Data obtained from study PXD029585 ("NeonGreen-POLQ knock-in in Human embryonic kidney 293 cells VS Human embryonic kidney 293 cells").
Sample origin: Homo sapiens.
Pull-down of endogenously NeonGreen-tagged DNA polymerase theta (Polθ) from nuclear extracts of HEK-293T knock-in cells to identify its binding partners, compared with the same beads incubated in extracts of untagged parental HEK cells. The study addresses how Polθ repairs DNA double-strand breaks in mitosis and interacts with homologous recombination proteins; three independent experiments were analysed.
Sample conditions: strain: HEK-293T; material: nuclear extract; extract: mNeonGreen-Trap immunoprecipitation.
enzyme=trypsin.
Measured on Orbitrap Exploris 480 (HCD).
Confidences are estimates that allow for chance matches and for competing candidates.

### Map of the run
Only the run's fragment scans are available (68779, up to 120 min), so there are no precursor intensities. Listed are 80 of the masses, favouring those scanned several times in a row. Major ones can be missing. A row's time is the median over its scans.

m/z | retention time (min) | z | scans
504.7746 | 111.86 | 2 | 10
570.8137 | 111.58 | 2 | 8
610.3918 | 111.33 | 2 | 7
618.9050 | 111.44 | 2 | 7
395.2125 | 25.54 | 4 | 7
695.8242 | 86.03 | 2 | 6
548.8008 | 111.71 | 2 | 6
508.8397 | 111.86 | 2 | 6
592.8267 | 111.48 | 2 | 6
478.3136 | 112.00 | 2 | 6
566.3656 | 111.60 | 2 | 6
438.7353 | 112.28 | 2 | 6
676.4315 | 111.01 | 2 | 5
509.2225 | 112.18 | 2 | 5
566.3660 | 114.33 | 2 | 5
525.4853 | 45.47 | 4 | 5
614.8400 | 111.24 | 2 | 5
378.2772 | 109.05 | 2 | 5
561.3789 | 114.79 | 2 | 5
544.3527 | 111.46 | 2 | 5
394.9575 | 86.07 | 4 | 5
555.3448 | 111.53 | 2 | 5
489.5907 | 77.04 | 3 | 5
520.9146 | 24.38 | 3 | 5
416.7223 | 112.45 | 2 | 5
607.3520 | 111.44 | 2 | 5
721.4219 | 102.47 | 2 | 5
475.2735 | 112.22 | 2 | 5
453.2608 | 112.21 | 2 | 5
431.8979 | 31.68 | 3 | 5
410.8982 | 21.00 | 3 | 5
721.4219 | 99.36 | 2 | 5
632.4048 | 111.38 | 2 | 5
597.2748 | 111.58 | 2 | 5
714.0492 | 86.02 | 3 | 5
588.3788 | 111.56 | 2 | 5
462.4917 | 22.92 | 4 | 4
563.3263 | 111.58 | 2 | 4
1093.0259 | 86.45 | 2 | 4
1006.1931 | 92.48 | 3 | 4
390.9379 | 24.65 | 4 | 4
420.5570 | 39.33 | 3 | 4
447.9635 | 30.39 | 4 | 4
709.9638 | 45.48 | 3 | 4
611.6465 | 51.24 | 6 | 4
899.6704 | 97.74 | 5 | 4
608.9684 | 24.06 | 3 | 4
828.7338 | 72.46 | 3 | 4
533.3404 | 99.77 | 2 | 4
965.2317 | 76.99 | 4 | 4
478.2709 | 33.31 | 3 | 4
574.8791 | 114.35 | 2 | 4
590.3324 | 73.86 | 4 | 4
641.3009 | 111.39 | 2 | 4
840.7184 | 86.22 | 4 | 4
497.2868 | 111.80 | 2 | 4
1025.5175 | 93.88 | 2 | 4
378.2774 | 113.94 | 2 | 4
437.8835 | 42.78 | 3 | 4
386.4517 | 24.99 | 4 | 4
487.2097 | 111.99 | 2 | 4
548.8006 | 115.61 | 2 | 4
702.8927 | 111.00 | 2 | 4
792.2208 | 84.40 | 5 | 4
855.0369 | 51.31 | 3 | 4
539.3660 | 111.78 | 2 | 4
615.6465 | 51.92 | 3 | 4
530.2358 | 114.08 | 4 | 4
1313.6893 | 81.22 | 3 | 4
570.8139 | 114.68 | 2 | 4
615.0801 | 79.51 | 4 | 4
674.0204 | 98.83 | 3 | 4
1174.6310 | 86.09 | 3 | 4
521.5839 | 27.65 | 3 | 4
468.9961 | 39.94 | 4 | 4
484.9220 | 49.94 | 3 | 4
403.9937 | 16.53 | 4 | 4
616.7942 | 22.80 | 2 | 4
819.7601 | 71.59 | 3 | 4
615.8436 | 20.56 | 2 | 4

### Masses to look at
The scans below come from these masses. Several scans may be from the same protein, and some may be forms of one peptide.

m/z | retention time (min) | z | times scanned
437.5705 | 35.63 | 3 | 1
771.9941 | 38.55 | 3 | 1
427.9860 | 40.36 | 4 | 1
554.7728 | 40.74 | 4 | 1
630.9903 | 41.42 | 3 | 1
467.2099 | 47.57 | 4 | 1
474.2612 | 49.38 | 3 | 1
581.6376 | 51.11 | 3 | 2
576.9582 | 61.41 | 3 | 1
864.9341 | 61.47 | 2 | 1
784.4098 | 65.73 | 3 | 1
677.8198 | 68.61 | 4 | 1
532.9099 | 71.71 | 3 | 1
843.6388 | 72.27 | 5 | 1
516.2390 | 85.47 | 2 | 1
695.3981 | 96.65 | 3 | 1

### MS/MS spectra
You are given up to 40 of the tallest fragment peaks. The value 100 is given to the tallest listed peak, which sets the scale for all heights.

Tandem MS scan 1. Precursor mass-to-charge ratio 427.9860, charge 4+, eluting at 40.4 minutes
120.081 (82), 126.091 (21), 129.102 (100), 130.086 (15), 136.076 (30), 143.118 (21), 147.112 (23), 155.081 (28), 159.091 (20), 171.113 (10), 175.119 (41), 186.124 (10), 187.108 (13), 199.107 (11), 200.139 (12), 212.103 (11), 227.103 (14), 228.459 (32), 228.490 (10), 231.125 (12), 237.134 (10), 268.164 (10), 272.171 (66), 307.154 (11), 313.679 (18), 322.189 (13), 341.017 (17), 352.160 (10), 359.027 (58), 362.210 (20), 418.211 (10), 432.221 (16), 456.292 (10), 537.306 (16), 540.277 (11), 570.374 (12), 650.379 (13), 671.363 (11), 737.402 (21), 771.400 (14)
Marked peaks:
- y1+, 175.12
- b2+, 186.12
- y2+, 272.17
- b5-H2O+, 540.28
- y7+, 771.40
Possible identities:
1) KGEKDIPGLTDTT(-h2o)VPR (prob. 15%)
2) KGEKDIPGLTDT(-h2o)TVPR (prob. 10%)
3) KGEKDIPGLT(-h2o)DTTVPR (prob. 5%)
4) KGEKDIPGLTD(-h2o)TTVPR (prob. 5%)
Positional isomers that this scan does not fully resolve.
From: Small ribosomal subunit protein eS6 (RPS6, P62753), if the peptide is right

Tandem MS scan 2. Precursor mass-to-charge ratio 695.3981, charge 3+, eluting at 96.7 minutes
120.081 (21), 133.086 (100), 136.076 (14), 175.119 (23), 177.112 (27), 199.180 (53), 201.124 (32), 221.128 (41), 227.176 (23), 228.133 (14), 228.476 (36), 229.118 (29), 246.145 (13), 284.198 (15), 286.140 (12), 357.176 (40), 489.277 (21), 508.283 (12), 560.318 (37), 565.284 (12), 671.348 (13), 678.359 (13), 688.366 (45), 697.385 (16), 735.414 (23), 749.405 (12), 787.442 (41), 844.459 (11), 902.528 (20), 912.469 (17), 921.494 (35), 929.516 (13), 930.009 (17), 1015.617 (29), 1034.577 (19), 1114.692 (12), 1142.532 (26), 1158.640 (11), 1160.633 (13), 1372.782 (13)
Marked peaks:
- a2+, 199.18
- b2+, 227.18
- b3+, 284.20
- y15++, 844.46
- y8+, 902.53
- y17++, 929.52
- y9+, 1015.62
- y10+, 1114.69
- y12+, 1372.78
Possible identities:
1) ILGLDSLEEVLDVKLVNSK (prob. 90%)
From: DEP domain-containing protein 1B (DEPDC1B, Q8WUY9)

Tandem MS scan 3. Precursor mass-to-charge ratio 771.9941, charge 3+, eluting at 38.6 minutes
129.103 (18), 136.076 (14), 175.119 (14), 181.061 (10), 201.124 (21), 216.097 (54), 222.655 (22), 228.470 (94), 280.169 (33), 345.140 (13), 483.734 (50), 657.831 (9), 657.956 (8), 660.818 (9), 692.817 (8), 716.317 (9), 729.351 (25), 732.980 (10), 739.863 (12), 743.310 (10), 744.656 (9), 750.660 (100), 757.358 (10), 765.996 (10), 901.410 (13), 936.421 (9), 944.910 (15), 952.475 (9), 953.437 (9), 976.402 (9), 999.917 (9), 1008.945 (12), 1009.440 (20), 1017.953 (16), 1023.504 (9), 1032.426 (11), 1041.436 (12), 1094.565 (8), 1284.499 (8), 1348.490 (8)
Marked peaks:
- Imm-Y, 136.08
- y1+, 175.12
- b2+, 216.10
- y3++, 222.66
- y4++, 280.17
- b3+, 345.14
- y7++, 483.73
- y10-CH4SO++, 660.82
- y10++, 692.82
- parent-CH4SO+++, 750.66
- parent-H2O+++, 766.00
- y16-NH3++, 1041.44
Possible identities:
1) SQESGYYDRM(ox)DYEDDRLR (prob. 90%)
From: Matrin-3 (MATR3, P43243)

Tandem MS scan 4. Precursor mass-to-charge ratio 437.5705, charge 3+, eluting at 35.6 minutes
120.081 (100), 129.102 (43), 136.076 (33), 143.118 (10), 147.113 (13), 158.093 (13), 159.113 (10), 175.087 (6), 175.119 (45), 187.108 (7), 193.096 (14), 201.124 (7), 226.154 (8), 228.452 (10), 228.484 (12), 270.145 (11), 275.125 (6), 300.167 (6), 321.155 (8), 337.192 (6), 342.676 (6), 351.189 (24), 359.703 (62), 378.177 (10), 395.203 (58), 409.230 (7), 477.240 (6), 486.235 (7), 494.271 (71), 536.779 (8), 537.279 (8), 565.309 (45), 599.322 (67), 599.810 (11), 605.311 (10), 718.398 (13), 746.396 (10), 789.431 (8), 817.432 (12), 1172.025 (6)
Marked peaks:
- Imm-F, 120.08
- Imm-Y, 136.08
- y1-NH3+, 158.09
- y1+, 175.12
- b5++, 300.17
- y2-NH3+, 321.16
- y3-NH3+, 378.18
- y3+, 395.20
- y4-NH3+, 477.24
- y4+, 494.27
- y5+, 565.31
- b5+, 599.32
- a6+, 718.40
- b6+, 746.40
- a7+, 789.43
- b7+, 817.43
Possible identities:
1) LTRNNFAVGYR (prob. 99%)
From: Non-selective voltage-gated ion channel VDAC2 (VDAC2, P45880)

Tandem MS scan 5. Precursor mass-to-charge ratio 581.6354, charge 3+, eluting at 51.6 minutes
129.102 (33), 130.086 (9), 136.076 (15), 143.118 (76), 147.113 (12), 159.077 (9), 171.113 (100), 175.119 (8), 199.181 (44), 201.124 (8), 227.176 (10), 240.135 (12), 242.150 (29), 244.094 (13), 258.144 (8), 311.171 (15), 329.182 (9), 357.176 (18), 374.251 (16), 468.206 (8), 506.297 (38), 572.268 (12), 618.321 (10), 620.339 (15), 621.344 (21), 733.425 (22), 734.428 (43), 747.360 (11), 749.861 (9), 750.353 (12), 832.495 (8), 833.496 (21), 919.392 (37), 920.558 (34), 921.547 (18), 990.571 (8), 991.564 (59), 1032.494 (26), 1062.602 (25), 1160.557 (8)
Marked peaks:
- y1-H2O+, 129.10
- y1-NH3+, 130.09
- y1+, 147.11
- a2+, 199.18
- b2+, 227.18
- LQD internal, 357.18
- y3+, 374.25
- y10-NH3++, 572.27
- y5+, 618.32
- y6+, 747.36
- y13-H2O++, 749.86
- y13-NH3++, 750.35
- y9+, 1032.49
- y10+, 1160.56
Possible identities:
1) LLQDLQLGDEEDARK (prob. 99%)
From: Ribosome biogenesis protein BMS1 homolog (BMS1, Q14692)
Probable co-eluting peptide: VAASVLNPYVK, 2+, precursor 580.84. Ions: b2+ 171.11, b3+ 242.15, b4+ 329.18, y4+ 506.30, y5+ 620.34, y6+ 733.43, y7+ 832.50

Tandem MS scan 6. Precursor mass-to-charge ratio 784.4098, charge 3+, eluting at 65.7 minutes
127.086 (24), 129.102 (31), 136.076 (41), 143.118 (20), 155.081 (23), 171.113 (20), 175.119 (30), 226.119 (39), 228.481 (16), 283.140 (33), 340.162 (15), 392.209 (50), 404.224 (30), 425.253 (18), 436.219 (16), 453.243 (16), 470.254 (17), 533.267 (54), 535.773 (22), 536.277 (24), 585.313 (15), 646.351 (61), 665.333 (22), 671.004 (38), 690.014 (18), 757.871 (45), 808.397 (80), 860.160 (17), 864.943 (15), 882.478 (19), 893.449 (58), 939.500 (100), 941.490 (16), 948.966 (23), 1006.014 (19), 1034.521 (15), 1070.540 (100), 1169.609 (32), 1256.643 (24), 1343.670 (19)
Marked peaks:
- y1+, 175.12
- y8-H2O++, 533.27
- y4-H2O+, 585.31
- y12++, 757.87
- y13++, 808.40
- y14++, 864.94
Possible identities:
1) LPVPESITGFARLTVS(ph)EWLR (prob. 45%)
2) LPVPESITGFARLT(ph)VSEWLR (prob. 10%)
Positional isomers that this scan does not fully resolve.
From: CDGSH iron-sulfur domain-containing protein 2 (CISD2, Q8N5K1), if the peptide is right

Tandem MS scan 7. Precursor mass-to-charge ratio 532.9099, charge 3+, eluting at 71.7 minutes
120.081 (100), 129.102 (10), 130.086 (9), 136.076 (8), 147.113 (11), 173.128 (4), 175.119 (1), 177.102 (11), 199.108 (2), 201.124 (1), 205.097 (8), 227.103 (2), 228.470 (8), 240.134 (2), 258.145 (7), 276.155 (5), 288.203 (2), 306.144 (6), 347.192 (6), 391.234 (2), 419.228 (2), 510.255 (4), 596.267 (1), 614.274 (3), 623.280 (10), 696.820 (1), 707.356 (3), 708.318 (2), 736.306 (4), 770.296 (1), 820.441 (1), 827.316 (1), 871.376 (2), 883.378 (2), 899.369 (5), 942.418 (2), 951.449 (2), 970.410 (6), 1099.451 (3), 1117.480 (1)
Marked peaks:
- Imm-F, 120.08
- y1-H2O+, 129.10
- y1-NH3+, 130.09
- Imm-Y, 136.08
- y1+, 147.11
- a2+, 177.10
- b2+, 205.10
- y2-H2O+, 258.15
- y2+, 276.16
- y3+, 347.19
- y4+, 510.26
- y11-H2O++, 614.27
- y11++, 623.28
- y12++, 696.82
Possible identities:
1) FGFPEGSVELYAEK with an aluminium ion in place of three protons (+23.958 Da) (unlocalised) (prob. 40%)
From: Small ribosomal subunit protein uS3 (RPS3, P23396), if the peptide is right

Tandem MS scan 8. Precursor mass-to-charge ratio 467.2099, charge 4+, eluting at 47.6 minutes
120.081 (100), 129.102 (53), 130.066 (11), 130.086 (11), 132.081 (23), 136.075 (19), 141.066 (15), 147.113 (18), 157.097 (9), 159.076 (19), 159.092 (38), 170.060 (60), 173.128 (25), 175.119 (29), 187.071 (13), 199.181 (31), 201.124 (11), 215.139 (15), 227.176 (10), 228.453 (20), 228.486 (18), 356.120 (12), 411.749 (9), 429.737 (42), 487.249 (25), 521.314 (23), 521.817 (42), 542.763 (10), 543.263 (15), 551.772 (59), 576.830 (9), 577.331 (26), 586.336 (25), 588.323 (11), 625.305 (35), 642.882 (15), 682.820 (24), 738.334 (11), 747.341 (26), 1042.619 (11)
Marked peaks:
- Imm-F, 120.08
- Imm-Y, 136.08
- GE-CO internal, 159.08
- Imm-W, 159.09
- y1+, 175.12
- GE internal, 187.07
- y6++, 429.74
- y7++, 487.25
- y8-H2O++, 542.76
- y8-NH3++, 543.26
- y8++, 551.77
- y4+, 588.32
- y9++, 625.31
- y10++, 682.82
- y11-H2O++, 738.33
- y11++, 747.34
Possible identities:
1) WGEEDFEDNRHLYR (prob. 99%)
From: DEP domain-containing protein 1B (DEPDC1B, Q8WUY9)

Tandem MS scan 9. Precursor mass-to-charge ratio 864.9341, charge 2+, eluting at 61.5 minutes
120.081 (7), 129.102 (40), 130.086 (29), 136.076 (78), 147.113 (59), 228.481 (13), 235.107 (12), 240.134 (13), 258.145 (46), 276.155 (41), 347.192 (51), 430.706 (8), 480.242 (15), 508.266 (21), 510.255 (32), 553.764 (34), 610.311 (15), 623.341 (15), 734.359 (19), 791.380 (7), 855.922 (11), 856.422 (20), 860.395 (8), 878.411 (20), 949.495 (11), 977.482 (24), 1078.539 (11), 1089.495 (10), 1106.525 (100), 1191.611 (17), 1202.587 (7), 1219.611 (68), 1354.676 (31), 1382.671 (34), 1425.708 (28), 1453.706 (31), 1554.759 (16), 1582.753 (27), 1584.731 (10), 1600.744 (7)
Marked peaks:
- Imm-F, 120.08
- y1-H2O+, 129.10
- y1-NH3+, 130.09
- Imm-Y, 136.08
- y1+, 147.11
- YA internal, 235.11
- y2-H2O+, 258.15
- y2+, 276.16
- y3+, 347.19
- b8-H2O++, 430.71
- b9-H2O++, 480.24
- b4+, 508.27
- y4+, 510.26
- b10++, 553.76
- b11++, 610.31
- y5+, 623.34
- b6+, 734.36
- b7+, 791.38
- parent-H2O++, 855.92
- parent-NH3++, 856.42
- b8-H2O+, 860.40
- b8+, 878.41
- b9+, 977.48
- b10-NH3+, 1089.50
- b10+, 1106.53
- a11+, 1191.61
- b11-NH3+, 1202.59
- b11+, 1219.61
- a12+, 1354.68
- b12+, 1382.67
- a13+, 1425.71
- b13+, 1453.71
- y14-H2O+, 1554.76
- b14+, 1582.75
Possible identities:
1) RFGFPEGSVELYAEK (prob. 99%)
From: Small ribosomal subunit protein uS3 (RPS3, P23396)

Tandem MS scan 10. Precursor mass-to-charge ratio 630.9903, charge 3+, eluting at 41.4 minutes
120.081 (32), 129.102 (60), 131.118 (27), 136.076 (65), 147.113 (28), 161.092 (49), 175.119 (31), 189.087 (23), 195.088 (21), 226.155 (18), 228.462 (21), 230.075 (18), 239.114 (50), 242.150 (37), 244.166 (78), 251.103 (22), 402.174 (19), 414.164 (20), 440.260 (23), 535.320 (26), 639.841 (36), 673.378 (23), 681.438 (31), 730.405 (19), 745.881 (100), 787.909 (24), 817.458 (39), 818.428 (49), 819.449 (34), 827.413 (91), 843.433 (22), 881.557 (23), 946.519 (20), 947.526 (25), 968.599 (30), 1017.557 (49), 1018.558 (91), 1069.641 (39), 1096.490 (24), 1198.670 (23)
Marked peaks:
- Imm-F, 120.08
- y1-H2O+, 129.10
- y1+, 147.11
- a2+, 161.09
- b2+, 189.09
- y2-H2O+, 226.16
- y2+, 244.17
- b4-H2O+, 414.16
- y10++, 535.32
- y12++, 673.38
- y6+, 681.44
- y13++, 730.41
- y14++, 787.91
- y15-NH3++, 843.43
- y8+, 881.56
- y9+, 968.60
- y10+, 1069.64
- y11+, 1198.67
Possible identities:
1) TSQDNFETSTVARPIPK (prob. 99%)
From: MORC family CW-type zinc finger protein 4 (MORC4, Q8TE76)

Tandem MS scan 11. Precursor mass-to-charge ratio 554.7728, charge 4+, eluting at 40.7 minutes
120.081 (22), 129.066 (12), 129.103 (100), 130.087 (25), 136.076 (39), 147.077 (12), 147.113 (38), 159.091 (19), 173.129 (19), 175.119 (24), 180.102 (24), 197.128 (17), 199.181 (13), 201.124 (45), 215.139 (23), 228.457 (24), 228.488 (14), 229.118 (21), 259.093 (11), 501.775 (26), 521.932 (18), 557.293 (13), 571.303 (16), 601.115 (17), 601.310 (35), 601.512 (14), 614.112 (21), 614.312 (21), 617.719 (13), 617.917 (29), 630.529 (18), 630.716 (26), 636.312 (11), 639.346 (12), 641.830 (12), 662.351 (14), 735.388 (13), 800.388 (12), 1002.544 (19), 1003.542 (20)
Marked peaks:
- Imm-F, 120.08
- y1-H2O+, 129.10
- y1-NH3+, 130.09
- y1+, 147.11
- Imm-W, 159.09
- a2+, 201.12
- b2+, 229.12
- y12-NH3++, 800.39
Possible identities:
1) VEELEQERNHWQSEFKK (prob. 60%)
From: MORC family CW-type zinc finger protein 4 (MORC4, Q8TE76), if the peptide is right

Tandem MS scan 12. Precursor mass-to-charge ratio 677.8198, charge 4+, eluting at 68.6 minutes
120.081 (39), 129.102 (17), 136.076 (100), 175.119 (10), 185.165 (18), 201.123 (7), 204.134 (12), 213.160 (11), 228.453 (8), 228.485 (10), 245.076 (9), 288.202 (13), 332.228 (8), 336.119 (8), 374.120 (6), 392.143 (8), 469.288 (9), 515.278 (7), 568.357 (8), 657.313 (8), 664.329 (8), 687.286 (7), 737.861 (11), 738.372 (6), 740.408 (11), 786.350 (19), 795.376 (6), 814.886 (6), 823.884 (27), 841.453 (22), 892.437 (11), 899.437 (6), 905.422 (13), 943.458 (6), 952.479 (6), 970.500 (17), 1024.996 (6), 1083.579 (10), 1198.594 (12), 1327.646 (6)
Marked peaks:
- Imm-F, 120.08
- y1-H2O+, 129.10
- Imm-Y, 136.08
- a2+, 185.17
- y2+, 204.13
- b2+, 213.16
- ED internal, 245.08
- y3+, 332.23
- YGD internal, 336.12
- EDE internal, 374.12
- DFE internal, 392.14
- y4+, 469.29
- y5+, 568.36
- b6+, 657.31
- y12++, 664.33
- y13++, 737.86
- y7+, 740.41
- b7+, 786.35
- y14++, 795.38
- y15-H2O++, 814.89
- y15++, 823.88
- y8+, 841.45
- b8+, 899.44
- y16++, 905.42
- y9-H2O+, 952.48
- y9+, 970.50
- y10+, 1083.58
- y11+, 1198.59
- y12+, 1327.65
Possible identities:
1) VLAEDEELYGDFEDLETGDVHKGK (prob. 99%)
From: Ribosome biogenesis protein BMS1 homolog (BMS1, Q14692)

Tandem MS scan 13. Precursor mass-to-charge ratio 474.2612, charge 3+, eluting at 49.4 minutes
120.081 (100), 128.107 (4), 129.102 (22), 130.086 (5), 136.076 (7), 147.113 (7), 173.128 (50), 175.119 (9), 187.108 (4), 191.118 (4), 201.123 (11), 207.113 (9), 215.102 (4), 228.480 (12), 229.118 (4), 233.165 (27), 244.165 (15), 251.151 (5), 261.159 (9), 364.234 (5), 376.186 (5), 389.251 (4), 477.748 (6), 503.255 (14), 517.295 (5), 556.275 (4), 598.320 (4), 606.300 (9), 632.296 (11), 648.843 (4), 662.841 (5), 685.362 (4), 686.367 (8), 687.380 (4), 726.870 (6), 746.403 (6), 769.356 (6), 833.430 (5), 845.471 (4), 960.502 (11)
Marked peaks:
- Imm-F, 120.08
- y1-H2O+, 129.10
- y1-NH3+, 130.09
- y1+, 147.11
- a2+, 173.13
- DV-CO internal, 187.11
- b2+, 201.12
- DV internal, 215.10
- ID internal, 229.12
- y2+, 261.16
- FID internal, 376.19
- y3+, 389.25
- y6+, 746.40
- y7+, 845.47
- y8+, 960.50
Possible identities:
1) TVFIDVEEVKNK (prob. 99%)
From: MORC family CW-type zinc finger protein 4 (MORC4, Q8TE76)

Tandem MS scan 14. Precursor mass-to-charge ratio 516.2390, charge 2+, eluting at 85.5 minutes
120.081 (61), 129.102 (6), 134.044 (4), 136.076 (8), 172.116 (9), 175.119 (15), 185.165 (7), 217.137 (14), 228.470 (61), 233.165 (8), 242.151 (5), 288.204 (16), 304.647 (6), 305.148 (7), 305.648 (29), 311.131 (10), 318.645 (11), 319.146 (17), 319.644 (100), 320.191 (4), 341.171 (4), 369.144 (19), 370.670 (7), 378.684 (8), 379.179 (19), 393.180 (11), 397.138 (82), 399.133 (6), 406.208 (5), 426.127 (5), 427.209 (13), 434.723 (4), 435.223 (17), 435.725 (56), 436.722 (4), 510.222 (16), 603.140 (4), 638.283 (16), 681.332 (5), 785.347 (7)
Marked peaks: no ion series assigned
Possible identities: unassigned

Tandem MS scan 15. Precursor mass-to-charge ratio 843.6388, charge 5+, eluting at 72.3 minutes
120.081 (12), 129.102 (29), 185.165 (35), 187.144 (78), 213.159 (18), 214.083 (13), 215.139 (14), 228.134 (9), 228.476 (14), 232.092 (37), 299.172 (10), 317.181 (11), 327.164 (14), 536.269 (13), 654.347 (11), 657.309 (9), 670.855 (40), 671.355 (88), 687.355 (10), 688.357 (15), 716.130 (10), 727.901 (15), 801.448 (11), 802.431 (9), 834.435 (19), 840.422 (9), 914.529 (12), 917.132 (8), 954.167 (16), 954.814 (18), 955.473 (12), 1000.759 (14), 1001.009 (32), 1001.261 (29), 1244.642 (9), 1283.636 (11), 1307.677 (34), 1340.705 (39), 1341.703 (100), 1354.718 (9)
Marked peaks:
- Imm-F, 120.08
- y1-H2O+, 129.10
- a2+, 187.14
- b2+, 215.14
- y12++, 654.35
- y27+++, 954.17
- y12+, 1307.68
- b13+, 1354.72
Possible identities:
1) TIGYEGIHSPSVLPSGGEESRSPSLQLKPLDSSVLQFSSK (prob. 60%)
From: MORC family CW-type zinc finger protein 4 (MORC4, Q8TE76), if the peptide is right

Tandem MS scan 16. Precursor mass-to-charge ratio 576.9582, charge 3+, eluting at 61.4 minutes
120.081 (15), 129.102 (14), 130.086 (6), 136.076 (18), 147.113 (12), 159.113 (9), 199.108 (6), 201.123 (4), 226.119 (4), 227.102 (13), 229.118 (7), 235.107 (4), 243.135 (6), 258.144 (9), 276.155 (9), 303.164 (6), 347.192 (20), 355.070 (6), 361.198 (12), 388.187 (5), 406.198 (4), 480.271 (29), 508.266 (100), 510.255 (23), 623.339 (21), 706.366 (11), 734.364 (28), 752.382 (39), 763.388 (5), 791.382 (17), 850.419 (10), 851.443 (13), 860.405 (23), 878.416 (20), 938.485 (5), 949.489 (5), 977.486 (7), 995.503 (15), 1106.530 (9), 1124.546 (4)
The same neutral mass as scan 9, at another charge and at about the same time. Shared peaks include that scan's b8+, b9+, b10+, y1+, y2+, y3+, y4+ and y5+.
Marked peaks:
- Imm-F, 120.08
- y1-H2O+, 129.10
- y1-NH3+, 130.09
- Imm-Y, 136.08
- y1+, 147.11
- PE-CO internal, 199.11
- VE-CO internal, 201.12
- PE internal, 227.10
- VE internal, 229.12
- YA internal, 235.11
- EL internal, 243.14
- y2-H2O+, 258.14
- y2+, 276.16
- b5++, 303.16
- y3+, 347.19
- b3+, 361.20
- ELY-H2O internal, 388.19
- ELY internal, 406.20
- a4+, 480.27
- b4+, 508.27
- y4+, 510.26
- y5+, 623.34
- a6+, 706.37
- b6+, 734.36
- y6+, 752.38
- a7+, 763.39
- b7+, 791.38
- a8+, 850.42
- y7+, 851.44
- b8-H2O+, 860.41
- b8+, 878.42
- y8+, 938.49
- a9+, 949.49
- b9+, 977.49
- y9+, 995.50
- b10+, 1106.53
- y10+, 1124.55
Possible identities:
1) RFGFPEGSVELYAEK (prob. 99%)
From: Small ribosomal subunit protein uS3 (RPS3, P23396)

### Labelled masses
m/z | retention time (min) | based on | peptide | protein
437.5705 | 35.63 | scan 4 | LTRNNFAVGYR | VDAC2
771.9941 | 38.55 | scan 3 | SQESGYYDRM(ox)DYEDDRLR | MATR3
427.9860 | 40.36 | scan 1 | KGEKDIPGLTDTT(-h2o)VPR (only a guess) | RPS6, if the peptide is right
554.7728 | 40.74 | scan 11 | VEELEQERNHWQSEFKK (uncertain) | MORC4, if the peptide is right
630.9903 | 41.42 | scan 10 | TSQDNFETSTVARPIPK | MORC4
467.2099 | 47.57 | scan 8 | WGEEDFEDNRHLYR | DEPDC1B
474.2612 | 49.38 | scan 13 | TVFIDVEEVKNK | MORC4
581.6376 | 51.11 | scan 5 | LLQDLQLGDEEDARK | BMS1
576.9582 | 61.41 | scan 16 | RFGFPEGSVELYAEK | RPS3
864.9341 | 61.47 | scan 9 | RFGFPEGSVELYAEK | RPS3
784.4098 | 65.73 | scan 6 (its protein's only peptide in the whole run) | LPVPESITGFARLTVS(ph)EWLR (only a guess) | CISD2, if the peptide is right (rests on one peptide)
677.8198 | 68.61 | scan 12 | VLAEDEELYGDFEDLETGDVHKGK | BMS1
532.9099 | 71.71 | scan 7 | FGFPEGSVELYAEK and an aluminium ion in place of three protons (+23.958 Da), position not fixed by the fragments (only a guess) | RPS3, if the peptide is right
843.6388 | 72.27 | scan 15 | TIGYEGIHSPSVLPSGGEESRSPSLQLKPLDSSVLQFSSK (uncertain) | MORC4, if the peptide is right
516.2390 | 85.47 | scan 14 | not assigned | -
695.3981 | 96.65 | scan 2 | ILGLDSLEEVLDVKLVNSK | DEPDC1B

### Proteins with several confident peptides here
- Scans 2 and 8: 2 peptides of DEP domain-containing protein 1B (DEPDC1B, Q8WUY9). These scans cover residues 92-105 and 197-215 of its 529 residues.
- Scans 5 and 12: 2 peptides of Ribosome biogenesis protein BMS1 homolog (BMS1, Q14692). These scans cover residues 25-39 and 772-795 of its 1282 residues.
- Scans 10 and 13: 2 peptides of MORC family CW-type zinc finger protein 4 (MORC4, Q8TE76). These scans cover residues 70-81 and 404-420 of its 937 residues. Scans 11 and 15 may belong here too.